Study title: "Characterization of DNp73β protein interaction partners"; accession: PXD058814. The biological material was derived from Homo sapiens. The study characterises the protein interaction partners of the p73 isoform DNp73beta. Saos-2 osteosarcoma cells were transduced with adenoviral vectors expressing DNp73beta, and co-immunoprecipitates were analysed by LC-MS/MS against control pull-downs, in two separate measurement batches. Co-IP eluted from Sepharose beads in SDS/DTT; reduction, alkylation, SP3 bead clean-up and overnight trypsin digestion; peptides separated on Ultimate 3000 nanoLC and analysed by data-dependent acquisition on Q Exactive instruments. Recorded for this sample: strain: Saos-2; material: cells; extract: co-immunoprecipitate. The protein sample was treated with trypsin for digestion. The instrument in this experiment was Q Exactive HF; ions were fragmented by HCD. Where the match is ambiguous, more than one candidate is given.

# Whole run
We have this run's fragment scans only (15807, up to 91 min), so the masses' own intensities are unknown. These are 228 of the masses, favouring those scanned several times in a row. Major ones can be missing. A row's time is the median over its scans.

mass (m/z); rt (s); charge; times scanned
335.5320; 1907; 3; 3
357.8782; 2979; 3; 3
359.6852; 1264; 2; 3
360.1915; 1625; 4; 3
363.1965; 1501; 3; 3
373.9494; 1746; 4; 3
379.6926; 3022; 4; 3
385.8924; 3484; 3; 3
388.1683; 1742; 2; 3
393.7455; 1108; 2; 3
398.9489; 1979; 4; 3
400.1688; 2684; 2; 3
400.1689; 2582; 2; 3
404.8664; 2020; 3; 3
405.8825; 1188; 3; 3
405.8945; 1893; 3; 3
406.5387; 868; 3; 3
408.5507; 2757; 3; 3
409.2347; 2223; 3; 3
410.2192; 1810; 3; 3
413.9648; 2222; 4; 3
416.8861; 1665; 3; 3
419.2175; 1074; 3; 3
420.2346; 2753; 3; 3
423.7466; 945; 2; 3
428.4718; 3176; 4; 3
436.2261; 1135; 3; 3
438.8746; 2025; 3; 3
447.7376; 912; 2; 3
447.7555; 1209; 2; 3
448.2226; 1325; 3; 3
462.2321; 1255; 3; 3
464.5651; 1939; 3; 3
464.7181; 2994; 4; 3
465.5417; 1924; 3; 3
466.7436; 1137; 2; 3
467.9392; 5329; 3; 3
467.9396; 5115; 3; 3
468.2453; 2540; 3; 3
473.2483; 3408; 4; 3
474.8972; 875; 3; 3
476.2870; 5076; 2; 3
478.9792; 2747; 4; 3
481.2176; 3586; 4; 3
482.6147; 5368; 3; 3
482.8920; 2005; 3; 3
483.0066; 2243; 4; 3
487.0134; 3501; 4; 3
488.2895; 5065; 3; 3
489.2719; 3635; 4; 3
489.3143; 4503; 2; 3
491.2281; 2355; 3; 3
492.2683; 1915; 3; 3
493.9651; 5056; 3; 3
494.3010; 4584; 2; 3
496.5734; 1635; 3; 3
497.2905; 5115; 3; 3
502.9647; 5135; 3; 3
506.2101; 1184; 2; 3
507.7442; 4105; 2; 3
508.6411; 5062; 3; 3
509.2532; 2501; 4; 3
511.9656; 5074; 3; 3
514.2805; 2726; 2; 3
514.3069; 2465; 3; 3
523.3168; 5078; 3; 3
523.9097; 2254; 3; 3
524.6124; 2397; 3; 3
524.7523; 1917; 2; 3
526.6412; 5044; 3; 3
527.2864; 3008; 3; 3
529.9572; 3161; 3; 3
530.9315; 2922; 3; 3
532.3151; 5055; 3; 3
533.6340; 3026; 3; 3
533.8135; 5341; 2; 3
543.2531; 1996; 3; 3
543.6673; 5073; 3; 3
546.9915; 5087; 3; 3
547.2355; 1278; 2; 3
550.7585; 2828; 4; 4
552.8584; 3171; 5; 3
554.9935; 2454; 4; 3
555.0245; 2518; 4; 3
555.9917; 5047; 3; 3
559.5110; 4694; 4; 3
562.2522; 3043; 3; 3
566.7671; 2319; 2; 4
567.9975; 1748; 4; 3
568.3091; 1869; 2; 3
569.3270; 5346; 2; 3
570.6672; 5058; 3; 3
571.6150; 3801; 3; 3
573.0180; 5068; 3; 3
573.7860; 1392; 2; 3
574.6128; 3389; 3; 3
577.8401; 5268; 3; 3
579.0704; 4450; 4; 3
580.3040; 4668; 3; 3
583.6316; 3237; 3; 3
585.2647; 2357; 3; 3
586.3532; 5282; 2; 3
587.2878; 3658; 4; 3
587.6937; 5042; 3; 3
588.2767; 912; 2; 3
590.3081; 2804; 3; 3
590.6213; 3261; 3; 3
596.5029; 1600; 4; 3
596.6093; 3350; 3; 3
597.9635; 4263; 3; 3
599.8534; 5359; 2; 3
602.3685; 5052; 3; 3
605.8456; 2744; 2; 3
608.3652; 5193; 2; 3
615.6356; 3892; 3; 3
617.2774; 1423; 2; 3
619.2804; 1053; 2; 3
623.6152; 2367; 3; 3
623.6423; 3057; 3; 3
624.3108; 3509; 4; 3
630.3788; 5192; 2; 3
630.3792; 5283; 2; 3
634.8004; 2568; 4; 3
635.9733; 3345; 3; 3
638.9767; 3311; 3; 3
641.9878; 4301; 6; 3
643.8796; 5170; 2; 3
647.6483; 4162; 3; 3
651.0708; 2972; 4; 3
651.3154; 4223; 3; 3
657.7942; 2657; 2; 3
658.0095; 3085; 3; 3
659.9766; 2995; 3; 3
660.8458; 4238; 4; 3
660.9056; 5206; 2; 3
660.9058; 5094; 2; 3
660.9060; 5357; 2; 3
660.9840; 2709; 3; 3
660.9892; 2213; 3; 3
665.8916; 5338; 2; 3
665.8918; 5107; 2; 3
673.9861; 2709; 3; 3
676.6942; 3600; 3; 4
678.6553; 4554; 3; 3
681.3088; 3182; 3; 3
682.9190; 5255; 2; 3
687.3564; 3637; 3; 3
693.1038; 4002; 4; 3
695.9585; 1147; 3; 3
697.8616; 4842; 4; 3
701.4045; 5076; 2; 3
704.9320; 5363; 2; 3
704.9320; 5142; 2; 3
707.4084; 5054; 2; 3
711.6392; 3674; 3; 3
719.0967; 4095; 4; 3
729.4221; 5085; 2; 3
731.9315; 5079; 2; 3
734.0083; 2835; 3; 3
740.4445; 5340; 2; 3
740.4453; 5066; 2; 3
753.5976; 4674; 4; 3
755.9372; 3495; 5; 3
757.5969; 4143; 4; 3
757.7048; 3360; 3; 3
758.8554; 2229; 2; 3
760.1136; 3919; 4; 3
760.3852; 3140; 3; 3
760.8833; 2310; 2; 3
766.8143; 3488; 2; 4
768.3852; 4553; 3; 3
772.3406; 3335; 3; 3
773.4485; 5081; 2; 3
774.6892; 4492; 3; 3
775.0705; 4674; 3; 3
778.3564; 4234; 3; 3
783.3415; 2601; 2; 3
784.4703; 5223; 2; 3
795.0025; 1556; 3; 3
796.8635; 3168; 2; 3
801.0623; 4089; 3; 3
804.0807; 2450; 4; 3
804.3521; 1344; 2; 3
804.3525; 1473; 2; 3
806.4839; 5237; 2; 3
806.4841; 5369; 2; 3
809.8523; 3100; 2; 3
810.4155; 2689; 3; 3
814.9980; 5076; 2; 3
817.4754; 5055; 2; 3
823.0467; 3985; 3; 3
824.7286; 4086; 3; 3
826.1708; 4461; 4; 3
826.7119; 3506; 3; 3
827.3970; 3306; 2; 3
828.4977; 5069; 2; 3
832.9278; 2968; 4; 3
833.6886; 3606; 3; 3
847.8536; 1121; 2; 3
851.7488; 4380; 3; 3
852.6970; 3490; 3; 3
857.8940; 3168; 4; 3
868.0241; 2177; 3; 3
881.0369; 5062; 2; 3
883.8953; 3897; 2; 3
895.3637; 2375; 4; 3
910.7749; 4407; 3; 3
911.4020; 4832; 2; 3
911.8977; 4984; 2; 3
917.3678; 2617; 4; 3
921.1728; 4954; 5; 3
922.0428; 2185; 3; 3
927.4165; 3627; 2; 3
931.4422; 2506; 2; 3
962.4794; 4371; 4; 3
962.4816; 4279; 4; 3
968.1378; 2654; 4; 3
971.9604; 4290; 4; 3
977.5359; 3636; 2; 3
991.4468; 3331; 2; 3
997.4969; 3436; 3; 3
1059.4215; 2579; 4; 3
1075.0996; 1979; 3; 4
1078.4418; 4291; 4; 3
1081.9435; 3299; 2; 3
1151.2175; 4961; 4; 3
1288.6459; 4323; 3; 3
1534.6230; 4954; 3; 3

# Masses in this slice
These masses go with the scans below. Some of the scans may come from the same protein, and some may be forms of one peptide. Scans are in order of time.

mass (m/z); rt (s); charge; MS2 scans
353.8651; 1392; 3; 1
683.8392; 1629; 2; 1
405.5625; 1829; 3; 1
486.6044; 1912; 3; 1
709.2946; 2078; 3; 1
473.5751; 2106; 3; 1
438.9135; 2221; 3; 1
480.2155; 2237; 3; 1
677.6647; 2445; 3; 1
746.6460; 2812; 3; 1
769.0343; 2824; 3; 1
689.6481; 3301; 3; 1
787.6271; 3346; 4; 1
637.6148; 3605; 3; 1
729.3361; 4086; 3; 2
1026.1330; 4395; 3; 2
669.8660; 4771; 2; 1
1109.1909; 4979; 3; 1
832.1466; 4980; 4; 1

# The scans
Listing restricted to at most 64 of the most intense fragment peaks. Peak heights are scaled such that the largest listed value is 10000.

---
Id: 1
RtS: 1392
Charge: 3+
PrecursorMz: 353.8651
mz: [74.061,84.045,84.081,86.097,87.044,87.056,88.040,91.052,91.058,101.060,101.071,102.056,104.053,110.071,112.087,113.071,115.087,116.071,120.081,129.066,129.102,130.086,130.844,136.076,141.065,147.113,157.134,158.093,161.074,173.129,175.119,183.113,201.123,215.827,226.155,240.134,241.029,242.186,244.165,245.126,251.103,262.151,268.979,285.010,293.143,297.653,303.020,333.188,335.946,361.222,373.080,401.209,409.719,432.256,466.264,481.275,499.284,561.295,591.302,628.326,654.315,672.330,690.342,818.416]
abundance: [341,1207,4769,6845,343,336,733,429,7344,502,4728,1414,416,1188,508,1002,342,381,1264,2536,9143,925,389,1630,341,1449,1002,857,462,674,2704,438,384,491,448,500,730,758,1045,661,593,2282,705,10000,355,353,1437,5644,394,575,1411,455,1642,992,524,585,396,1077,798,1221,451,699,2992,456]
Call: GALKEEVASR (near certain)
Labelled peaks: 84.05 is imm E-H2O; 84.08 is imm K-NH3; 86.10 is imm L/I; 101.07 is a2; 102.06 is imm E; 112.09 is imm R-NH3; 129.07 is b2; 158.09 is y1-NH3; 175.12 is y1; 245.13 is y2-NH3; 262.15 is y2; 333.19 is y3; 401.21 is y7-NH3++; 409.72 is y7++; 432.26 is y4; 466.26 is y8++; 481.28 is b5-H2O; 499.28 is b5; 561.30 is y5; 628.33 is b6; 672.33 is y6-H2O; 690.34 is y6

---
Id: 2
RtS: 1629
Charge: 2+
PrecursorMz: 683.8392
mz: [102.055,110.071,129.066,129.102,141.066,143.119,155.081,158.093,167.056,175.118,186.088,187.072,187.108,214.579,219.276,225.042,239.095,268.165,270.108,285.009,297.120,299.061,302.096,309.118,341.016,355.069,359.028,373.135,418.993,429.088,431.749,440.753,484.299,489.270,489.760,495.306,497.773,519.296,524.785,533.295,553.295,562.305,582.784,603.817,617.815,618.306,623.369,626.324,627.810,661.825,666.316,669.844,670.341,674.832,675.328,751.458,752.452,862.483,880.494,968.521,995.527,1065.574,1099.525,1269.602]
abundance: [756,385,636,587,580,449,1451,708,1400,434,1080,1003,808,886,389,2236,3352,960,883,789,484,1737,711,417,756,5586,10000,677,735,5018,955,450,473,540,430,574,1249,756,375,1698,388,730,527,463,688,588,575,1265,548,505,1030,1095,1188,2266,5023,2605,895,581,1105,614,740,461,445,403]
Call: unknown

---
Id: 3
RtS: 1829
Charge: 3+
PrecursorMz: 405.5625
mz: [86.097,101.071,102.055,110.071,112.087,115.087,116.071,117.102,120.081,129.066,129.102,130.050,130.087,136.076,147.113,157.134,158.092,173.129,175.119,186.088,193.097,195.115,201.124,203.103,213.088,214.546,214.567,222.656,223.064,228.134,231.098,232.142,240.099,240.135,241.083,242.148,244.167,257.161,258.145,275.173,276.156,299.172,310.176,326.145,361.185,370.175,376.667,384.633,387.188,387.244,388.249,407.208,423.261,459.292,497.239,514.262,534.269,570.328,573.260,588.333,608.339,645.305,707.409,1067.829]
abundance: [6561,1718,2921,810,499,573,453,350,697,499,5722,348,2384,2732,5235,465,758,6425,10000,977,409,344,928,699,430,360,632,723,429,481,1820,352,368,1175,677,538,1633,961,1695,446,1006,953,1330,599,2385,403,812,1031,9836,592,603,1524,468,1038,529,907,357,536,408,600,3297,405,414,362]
Call: KQQELEALQK (near certain)
Labelled peaks: 86.10 is imm L/I; 101.07 is imm Q; 102.06 is imm E; 129.10 is y1-H2O; 130.09 is y1-NH3; 147.11 is y1; 240.14 is b2-NH3; 257.16 is b2; 258.15 is y2-NH3; 275.17 is y2; 388.25 is y3; 459.29 is y4; 497.24 is b4-NH3; 514.26 is b4; 570.33 is y5-H2O; 588.33 is y5

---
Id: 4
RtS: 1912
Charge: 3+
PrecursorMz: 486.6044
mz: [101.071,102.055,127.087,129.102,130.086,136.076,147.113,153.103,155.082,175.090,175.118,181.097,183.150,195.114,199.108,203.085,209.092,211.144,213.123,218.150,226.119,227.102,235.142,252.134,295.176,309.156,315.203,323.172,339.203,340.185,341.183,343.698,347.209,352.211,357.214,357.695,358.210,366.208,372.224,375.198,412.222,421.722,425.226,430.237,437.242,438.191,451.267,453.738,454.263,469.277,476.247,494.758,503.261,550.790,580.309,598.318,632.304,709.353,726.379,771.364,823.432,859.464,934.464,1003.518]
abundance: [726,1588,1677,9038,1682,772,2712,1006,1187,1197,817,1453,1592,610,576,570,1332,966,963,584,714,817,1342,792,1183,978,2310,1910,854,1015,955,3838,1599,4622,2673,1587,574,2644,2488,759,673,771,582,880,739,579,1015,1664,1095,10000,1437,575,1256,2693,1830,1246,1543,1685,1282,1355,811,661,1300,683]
Call: ITEQIKIEQEAR (likely)
Labelled peaks: 101.07 is imm Q; 102.06 is imm E; 175.12 is y1; 252.13 is y4++; 357.21 is b6++; 375.20 is y3; 437.24 is y7++; 469.28 is b8-H2O++; 503.26 is y4; 598.32 is b10-NH3++; 632.30 is y5

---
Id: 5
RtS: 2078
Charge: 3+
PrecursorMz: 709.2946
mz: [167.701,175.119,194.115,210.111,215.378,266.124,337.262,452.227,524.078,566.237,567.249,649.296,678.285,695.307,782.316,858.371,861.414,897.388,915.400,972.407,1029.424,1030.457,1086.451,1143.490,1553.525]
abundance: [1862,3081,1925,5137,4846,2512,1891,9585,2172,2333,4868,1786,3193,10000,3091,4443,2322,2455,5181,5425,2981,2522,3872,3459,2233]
Call: HQGGWTDGGSGGGGGYQDGGYR (near certain)
Labelled peaks: 175.12 is y1; 266.12 is b2; 452.23 is y4; 566.24 is b5; 567.25 is y5; 649.30 is b6-H2O; 678.29 is y6-NH3; 695.31 is y6; 782.32 is b7; 858.37 is y7; 897.39 is y8-H2O; 915.40 is y8; 972.41 is y9; 1029.42 is y10; 1086.45 is y11; 1143.49 is y12

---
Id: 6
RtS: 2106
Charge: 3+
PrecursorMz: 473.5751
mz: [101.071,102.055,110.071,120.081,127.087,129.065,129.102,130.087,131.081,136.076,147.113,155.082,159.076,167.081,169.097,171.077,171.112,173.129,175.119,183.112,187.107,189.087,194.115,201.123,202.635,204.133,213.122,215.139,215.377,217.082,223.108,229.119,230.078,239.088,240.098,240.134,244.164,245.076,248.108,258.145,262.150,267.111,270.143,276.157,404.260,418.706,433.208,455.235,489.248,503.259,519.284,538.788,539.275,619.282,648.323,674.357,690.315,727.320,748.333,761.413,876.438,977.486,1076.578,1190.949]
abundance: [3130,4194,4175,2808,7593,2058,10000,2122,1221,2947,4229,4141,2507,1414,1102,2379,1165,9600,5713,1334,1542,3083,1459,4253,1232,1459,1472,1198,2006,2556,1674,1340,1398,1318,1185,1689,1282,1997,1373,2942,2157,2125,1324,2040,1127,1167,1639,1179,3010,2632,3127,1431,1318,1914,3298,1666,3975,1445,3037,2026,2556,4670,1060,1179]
Call: GPSTVTDLEDTKR (near certain)
Labelled peaks: 102.06 is imm E; 127.09 is a2; 155.08 is b2; 175.12 is y1; 202.64 is y3++; 404.26 is y3; 489.25 is y8++; 519.28 is y4; 538.79 is y9++; 648.32 is y5; 761.41 is y6; 876.44 is y7; 977.49 is y8

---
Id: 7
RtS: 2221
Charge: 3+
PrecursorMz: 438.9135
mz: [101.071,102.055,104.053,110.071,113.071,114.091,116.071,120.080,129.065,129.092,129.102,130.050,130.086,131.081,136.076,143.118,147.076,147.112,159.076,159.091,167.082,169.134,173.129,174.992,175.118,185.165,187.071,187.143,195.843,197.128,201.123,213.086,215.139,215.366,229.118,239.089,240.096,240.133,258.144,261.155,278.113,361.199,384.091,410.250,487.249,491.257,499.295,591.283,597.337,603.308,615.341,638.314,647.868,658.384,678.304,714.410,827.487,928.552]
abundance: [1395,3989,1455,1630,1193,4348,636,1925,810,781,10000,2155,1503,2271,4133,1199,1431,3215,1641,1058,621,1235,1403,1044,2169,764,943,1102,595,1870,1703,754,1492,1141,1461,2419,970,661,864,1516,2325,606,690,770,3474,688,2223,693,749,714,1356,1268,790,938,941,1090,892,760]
Call: LTELGTVDPKNK (likely)
Labelled peaks: 102.06 is imm E; 129.10 is y1-H2O; 130.09 is y1-NH3; 131.08 is y2++; 147.11 is y1; 187.14 is a2; 197.13 is b2-H2O; 215.14 is b2; 261.16 is y2

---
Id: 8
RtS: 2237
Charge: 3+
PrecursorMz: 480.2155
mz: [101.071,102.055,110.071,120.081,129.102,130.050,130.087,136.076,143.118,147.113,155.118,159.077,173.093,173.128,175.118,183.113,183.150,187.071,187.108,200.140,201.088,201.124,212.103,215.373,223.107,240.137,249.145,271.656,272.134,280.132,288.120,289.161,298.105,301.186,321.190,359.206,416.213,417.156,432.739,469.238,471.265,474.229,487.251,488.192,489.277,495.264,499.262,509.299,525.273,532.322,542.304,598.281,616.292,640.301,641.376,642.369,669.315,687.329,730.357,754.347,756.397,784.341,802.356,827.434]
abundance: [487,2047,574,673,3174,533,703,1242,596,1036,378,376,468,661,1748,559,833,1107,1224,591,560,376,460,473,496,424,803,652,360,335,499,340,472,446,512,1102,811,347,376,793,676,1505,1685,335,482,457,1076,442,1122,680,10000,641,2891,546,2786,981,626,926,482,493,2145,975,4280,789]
Call: not identified

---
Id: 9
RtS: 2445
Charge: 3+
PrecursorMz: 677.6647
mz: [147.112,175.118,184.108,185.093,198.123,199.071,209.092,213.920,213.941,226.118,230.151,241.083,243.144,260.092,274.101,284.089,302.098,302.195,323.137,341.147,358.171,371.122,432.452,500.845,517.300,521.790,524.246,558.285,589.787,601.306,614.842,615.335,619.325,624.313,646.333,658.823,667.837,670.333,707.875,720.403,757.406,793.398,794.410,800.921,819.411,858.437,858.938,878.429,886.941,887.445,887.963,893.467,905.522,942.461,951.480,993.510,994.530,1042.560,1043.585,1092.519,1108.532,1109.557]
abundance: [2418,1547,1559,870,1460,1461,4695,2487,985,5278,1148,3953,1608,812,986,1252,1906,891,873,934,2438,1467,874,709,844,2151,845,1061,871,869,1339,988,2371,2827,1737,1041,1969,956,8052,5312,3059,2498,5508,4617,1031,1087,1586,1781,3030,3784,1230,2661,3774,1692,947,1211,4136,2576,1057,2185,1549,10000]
Call: (+42.01)-SEGDSVGESVHGKPSVVYR (near certain)
Labelled peaks: 175.12 is y1; 241.08 is b2-H2O; 274.10 is GES internal; 284.09 is EGD-H2O internal; 302.10 is EGD internal; 521.79 is y9++; 614.84 is y11++; 707.88 is y13++; 720.40 is y6; 757.41 is y14++; 800.92 is y15++; 858.44 is y16++; 858.94 is y16++ 13C; 878.43 is y17-NH3++; 886.94 is y17++; 887.45 is y17++ 13C; 905.52 is y8; 942.46 is y18-H2O++; 951.48 is y18++; 1042.56 is y9

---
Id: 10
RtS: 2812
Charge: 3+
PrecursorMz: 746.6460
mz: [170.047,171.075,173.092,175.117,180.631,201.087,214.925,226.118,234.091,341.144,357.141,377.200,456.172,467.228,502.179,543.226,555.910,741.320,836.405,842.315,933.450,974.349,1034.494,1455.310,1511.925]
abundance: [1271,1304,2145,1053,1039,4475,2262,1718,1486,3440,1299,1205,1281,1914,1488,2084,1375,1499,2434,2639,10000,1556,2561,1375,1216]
Call: AEADDPQDMAC(+57.02)TPSGDSLETK (very likely)
Labelled peaks: 173.09 is a2; 201.09 is b2; 226.12 is PQ internal; 341.14 is DPQ internal; 357.14 is PSGD internal; 377.20 is y3; 456.17 is DDPQ internal; 467.23 is y9++; 502.18 is b5; 543.23 is PQDMA internal; 836.41 is y8; 842.32 is b8; 933.45 is y9; 1034.49 is y10

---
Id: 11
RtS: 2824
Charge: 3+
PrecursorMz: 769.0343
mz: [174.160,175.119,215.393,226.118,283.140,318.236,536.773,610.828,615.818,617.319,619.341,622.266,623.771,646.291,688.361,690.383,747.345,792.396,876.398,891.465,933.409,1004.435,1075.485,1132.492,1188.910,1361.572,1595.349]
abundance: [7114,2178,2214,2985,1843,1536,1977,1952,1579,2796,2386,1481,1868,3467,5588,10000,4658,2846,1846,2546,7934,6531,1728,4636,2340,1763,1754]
Call: TGPP(+15.99)GPP(+15.99)GVVGPQGAAGETGPMGER (long shot)
Labelled peaks: 175.12 is y1; 226.12 is PQ internal; 283.14 is GPQ internal; 622.27 is y13-NH3++; 646.29 is y6; 747.35 is y7; 792.40 is b9; 876.40 is y8; 891.47 is b10; 933.41 is y9; 1004.44 is y10; 1075.49 is y11; 1132.49 is y12

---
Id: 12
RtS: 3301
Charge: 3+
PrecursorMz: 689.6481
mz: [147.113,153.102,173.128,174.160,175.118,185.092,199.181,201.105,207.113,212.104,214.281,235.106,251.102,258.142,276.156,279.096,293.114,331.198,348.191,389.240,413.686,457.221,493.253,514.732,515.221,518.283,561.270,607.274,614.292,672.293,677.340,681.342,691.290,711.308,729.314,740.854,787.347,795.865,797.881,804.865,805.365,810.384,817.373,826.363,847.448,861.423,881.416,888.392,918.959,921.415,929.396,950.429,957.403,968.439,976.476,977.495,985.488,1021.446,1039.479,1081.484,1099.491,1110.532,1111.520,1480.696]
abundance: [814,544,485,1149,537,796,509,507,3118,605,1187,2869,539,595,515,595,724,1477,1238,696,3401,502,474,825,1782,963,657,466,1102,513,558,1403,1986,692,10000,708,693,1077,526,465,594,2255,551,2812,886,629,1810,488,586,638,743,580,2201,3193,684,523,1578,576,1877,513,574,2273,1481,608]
Call: RNEDVDPMAASAEYELEK (near certain)
Labelled peaks: 147.11 is y1; 258.14 is y2-H2O; 276.16 is y2; 293.11 is EY internal; 389.24 is y3; 413.69 is b7++; 514.73 is b9++; 515.22 is b4; 518.28 is y4; 614.29 is b5; 681.34 is y5; 711.31 is b6-H2O; 729.31 is b6; 810.38 is y6; 826.36 is b7; 881.42 is y7; 950.43 is y8-H2O; 957.40 is b8; 968.44 is y8; 1039.48 is y9; 1081.48 is b10-H2O; 1099.49 is b10; 1110.53 is y10
Probable co-eluting peptide: AYLLQNFNEEGTTEKPSK/3 at m/z 690.34, with 235.11 is b2; 331.20 is y3; 348.19 is b3; 847.45 is y8; 1480.70 is y13

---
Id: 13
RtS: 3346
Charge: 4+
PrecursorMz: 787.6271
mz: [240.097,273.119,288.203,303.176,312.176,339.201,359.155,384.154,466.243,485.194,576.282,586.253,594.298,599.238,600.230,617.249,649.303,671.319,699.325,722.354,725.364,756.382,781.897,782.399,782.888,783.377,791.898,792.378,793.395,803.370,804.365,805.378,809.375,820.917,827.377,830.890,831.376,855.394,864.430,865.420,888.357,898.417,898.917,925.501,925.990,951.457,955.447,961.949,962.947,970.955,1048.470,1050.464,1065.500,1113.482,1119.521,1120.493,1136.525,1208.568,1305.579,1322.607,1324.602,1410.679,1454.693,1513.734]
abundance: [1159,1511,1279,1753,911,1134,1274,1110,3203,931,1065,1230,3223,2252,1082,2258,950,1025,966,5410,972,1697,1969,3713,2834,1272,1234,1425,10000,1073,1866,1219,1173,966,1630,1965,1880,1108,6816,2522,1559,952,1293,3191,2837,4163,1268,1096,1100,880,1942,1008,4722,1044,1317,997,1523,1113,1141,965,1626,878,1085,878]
Call: QSGQTDPLQKEELQSGVDAANSAAQQYQR (near certain)
Labelled peaks: 273.12 is b3; 303.18 is y2; 339.20 is PLQ internal; 359.16 is SGVD internal; 384.15 is b4-NH3; 466.24 is y3; 485.19 is b5-NH3; 594.30 is y4; 599.24 is b6-H2O; 600.23 is b6-NH3; 617.25 is b6; 671.32 is b12++; 722.35 is y5; 782.89 is b14-H2O++; 783.38 is y15++; 791.90 is b14++; 793.40 is y6; 809.38 is b8-H2O; 827.38 is b8; 855.39 is b16-NH3++; 864.43 is y7; 951.46 is y8; 955.45 is b9; 961.95 is b18-H2O++; 970.96 is b18++; 1048.47 is y9-NH3; 1065.50 is y9; 1119.52 is y10-NH3; 1136.53 is y10; 1305.58 is y12-NH3; 1322.61 is y12; 1324.60 is b12-NH3; 1454.69 is b13

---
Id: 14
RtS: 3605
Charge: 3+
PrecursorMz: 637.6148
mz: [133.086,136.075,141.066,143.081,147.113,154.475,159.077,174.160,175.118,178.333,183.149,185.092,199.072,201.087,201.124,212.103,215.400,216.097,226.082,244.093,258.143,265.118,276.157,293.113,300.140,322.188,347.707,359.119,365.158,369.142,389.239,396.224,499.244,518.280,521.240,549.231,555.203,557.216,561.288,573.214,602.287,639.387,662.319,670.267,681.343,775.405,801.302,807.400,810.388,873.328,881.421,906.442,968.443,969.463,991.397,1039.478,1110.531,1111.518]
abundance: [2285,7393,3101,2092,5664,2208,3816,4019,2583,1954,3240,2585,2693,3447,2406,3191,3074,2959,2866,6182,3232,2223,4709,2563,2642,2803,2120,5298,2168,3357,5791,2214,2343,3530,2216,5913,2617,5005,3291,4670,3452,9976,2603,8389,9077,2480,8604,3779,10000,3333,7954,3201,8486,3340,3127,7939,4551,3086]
Relative to scan 12, the neutral mass is about 156.10 Da lighter. The peaks in common include that scan's y3, y4, y5, y6, y7, y8, y9 and y10. Shifted by that mass: scan 12's b4 to 359.12 (b3 here), b6 to 573.21 (b5 here), b7 to 670.27 (b6 here), b8 to 801.30 (b7 here).
Call: NEDVDPMAASAEYELEK (near certain)
Labelled peaks: 136.08 is imm Y; 141.07 is AS-H2O internal; 143.08 is AA internal; 147.11 is y1; 159.08 is AS internal; 201.09 is AE internal; 216.10 is a2; 226.08 is b2-H2O; 244.09 is b2; 258.14 is y2-H2O; 265.12 is EY-CO internal; 276.16 is y2; 293.11 is EY internal; 300.14 is PMA internal; 359.12 is b3; 389.24 is y3; 518.28 is y4; 555.20 is b5-H2O; 573.21 is b5; 670.27 is b6; 681.34 is y5; 801.30 is b7; 810.39 is y6; 881.42 is y7; 968.44 is y8; 1039.48 is y9; 1110.53 is y10

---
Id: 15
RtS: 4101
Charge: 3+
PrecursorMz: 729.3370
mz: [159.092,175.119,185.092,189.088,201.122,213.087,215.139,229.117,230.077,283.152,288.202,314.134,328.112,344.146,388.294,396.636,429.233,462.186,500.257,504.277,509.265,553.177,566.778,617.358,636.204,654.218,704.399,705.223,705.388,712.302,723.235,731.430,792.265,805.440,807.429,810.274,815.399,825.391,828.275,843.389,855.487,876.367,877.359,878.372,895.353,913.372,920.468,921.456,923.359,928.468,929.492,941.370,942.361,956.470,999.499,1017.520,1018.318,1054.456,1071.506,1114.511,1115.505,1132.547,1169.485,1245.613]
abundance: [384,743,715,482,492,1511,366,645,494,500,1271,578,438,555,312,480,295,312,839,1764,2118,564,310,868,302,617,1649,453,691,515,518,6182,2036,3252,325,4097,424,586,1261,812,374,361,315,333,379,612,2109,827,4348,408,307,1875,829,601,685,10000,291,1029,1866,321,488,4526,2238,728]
Call: AQGHGLC(+57.02)GIC(+57.02)DGDAANDLTLK (long shot) / AQGHGLC(+57.02)GC(+57.02)IDGDAANDLTLK (long shot)
Labelled peaks for the leading candidate: 500.26 is y10-H2O++; 509.27 is y10++; 566.78 is y11++; 1017.52 is y10; 1054.46 is b10; 1132.55 is y11; 1169.49 is b11

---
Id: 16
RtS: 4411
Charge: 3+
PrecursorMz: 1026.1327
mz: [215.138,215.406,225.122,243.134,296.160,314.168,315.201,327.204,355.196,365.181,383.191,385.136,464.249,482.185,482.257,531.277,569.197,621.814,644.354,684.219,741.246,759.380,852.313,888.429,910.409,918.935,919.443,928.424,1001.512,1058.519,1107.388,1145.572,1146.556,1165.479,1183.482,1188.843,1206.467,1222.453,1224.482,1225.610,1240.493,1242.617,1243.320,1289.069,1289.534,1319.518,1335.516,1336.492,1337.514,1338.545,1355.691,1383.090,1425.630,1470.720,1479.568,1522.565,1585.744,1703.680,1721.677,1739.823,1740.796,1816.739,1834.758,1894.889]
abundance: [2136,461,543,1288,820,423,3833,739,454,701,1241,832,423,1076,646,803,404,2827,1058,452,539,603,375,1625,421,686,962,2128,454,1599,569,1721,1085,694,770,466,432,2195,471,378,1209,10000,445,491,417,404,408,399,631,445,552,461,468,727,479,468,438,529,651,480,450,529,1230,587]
Call: ELASVN(+0.98)GHSGDDGPPGDDLPSGIEDITDPAK (very likely)
Labelled peaks: 215.14 is a2; 225.12 is b2-H2O; 243.13 is b2; 296.16 is b3-H2O; 314.17 is b3; 315.20 is y3; 355.20 is LPSG internal; 383.19 is b4-H2O; 385.14 is DDGP internal; 482.19 is PPGDD internal; 482.26 is b5-H2O; 531.28 is y5; 621.81 is y12++; 644.35 is y6; 759.38 is y7; 888.43 is y8; 918.94 is y18++; 919.44 is y18++ 13C; 1001.51 is y9; 1058.52 is y10; 1145.57 is y11; 1165.48 is b12-H2O; 1183.48 is b12; 1225.61 is y12-NH3; 1240.49 is b13; 1242.62 is y12; 1289.07 is y26++; 1319.52 is b14-H2O; 1355.69 is y13; 1470.72 is y14; 1585.74 is y15; 1703.68 is b18-H2O; 1721.68 is b18; 1739.82 is y17; 1816.74 is b19-H2O; 1834.76 is b19

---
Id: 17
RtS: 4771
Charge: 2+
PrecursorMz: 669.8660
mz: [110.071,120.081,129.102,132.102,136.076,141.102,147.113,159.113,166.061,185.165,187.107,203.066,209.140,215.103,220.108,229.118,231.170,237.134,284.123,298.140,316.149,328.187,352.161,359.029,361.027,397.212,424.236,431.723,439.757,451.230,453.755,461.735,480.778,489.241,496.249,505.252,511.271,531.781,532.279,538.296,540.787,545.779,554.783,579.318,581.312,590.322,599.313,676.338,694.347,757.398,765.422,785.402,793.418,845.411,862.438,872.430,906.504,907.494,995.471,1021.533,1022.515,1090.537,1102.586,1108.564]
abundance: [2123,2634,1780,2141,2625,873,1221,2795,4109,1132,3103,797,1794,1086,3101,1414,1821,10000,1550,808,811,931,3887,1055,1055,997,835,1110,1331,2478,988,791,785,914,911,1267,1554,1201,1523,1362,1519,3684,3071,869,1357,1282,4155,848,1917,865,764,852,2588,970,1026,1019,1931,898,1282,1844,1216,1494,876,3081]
Call: VHDVKDVLDSVL (near certain)
Labelled peaks: 110.07 is imm H; 132.10 is y1; 159.11 is SV-CO internal; 187.11 is SV internal; 203.07 is DS internal; 209.14 is a2; 215.10 is DV internal; 229.12 is LD internal; 231.17 is y2; 237.13 is b2; 298.14 is LDS-H2O internal; 316.15 is LDS internal; 328.19 is DVL internal; 352.16 is b3; 397.21 is b7++; 451.23 is b4; 453.76 is b8++; 511.27 is b9++; 545.78 is b10-H2O++; 554.78 is b10++; 579.32 is b5; 676.34 is b6-H2O; 694.35 is b6; 765.42 is a7; 793.42 is b7; 906.50 is b8; 1021.53 is b9; 1090.54 is b10-H2O; 1102.59 is y10; 1108.56 is b10

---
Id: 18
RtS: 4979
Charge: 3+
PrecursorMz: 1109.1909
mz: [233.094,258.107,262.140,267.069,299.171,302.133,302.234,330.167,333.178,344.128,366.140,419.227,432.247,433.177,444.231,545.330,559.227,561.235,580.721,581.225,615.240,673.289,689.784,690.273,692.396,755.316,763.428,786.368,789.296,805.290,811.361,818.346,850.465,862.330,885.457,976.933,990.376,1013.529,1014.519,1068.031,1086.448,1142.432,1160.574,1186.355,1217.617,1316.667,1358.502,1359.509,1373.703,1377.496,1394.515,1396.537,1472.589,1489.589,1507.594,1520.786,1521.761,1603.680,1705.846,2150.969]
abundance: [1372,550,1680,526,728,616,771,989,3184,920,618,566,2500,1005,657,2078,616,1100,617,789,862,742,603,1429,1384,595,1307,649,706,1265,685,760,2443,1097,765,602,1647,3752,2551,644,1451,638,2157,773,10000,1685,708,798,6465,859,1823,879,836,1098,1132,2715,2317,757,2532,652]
Call: MTEAQEDGQSTSELIGQFGVGFYSAFLVADK (near certain)
Labelled peaks: 233.09 is b2; 258.11 is QE internal; 262.14 is y2; 299.17 is IGQ internal; 302.13 is TEA internal; 330.17 is SEL internal; 333.18 is y3; 344.13 is b3-H2O; 419.23 is SAFL internal; 432.25 is y4; 433.18 is b4; 545.33 is y5; 561.24 is b5; 690.27 is b6; 692.40 is y6; 763.43 is y7; 805.29 is b7; 850.47 is y8; 862.33 is b8; 990.38 is b9; 1013.53 is y9; 1217.62 is y11; 1316.67 is y12; 1373.70 is y13; 1377.50 is b13-NH3; 1394.52 is b13; 1489.59 is b14-H2O; 1507.59 is b14; 1520.79 is y14; 1603.68 is b15-NH3; 1705.85 is y16

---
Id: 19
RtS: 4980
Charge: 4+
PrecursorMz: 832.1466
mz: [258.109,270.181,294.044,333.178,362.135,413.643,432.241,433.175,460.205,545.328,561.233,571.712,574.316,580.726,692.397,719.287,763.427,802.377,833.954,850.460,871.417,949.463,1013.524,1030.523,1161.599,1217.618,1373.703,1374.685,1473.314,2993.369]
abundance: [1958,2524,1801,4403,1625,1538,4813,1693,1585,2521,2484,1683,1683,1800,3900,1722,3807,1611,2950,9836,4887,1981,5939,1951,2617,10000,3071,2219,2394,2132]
Same neutral mass as scan 18, at another charge and at about the same time. The peaks in common include that scan's y4, y5, y6, y7, y8, y9, y11 and y13.
Call: MTEAQEDGQSTSELIGQFGVGFYSAFLVADK (very likely)
Labelled peaks: 258.11 is QE internal; 333.18 is y3; 362.14 is b3; 432.24 is y4; 433.18 is b4; 545.33 is y5; 561.23 is b5; 692.40 is y6; 763.43 is y7; 850.46 is y8; 1013.52 is y9; 1217.62 is y11; 1373.70 is y13; 2993.37 is b28

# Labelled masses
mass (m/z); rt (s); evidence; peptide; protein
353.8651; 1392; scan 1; GALKEEVASR; CGN
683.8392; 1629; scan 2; unlabelled; -
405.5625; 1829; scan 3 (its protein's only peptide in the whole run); KQQELEALQK; MYO10 (rests on one peptide)
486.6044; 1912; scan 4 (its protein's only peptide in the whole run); ITEQIKIEQEAR (uncertain); TMCC2, if the peptide is right (rests on one peptide)
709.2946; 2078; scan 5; HQGGWTDGGSGGGGGYQDGGYR; FAM98A
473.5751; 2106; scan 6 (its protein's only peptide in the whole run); GPSTVTDLEDTKR; AP2A2 (rests on one peptide)
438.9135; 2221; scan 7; LTELGTVDPKNK (uncertain); IQGAP1, if the peptide is right
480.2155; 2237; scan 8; unlabelled; -
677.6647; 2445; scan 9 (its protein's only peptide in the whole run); (+42.01)-SEGDSVGESVHGKPSVVYR; RER1 (rests on one peptide)
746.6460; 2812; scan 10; AEADDPQDMAC(+57.02)TPSGDSLETK; TRPS1
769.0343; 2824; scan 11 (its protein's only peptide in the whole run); TGPP(+15.99)GPP(+15.99)GVVGPQGAAGETGPMGER (only a guess); COL11A2, if the peptide is right (rests on one peptide)
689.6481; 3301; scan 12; RNEDVDPMAASAEYELEK; PPP1R9B
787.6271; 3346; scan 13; QSGQTDPLQKEELQSGVDAANSAAQQYQR; IQGAP1
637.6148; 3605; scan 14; NEDVDPMAASAEYELEK; PPP1R9B
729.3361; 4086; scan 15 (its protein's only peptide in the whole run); AQGHGLC(+57.02)GIC(+57.02)DGDAANDLTLK (only a guess); OTOG, if the peptide is right (rests on one peptide)
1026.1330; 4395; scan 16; ELASVN(+0.98)GHSGDDGPPGDDLPSGIEDITDPAK; PRPF39
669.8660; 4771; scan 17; VHDVKDVLDSVL; DCD, a contaminant
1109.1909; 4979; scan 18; MTEAQEDGQSTSELIGQFGVGFYSAFLVADK; HSP90B1
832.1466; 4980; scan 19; MTEAQEDGQSTSELIGQFGVGFYSAFLVADK; HSP90B1

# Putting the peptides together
- Scans 12 and 14: 2 peptides of Neurabin-2 (PPP1R9B, Q96SB3). These scans cover residues 470-487 of its 817 residues.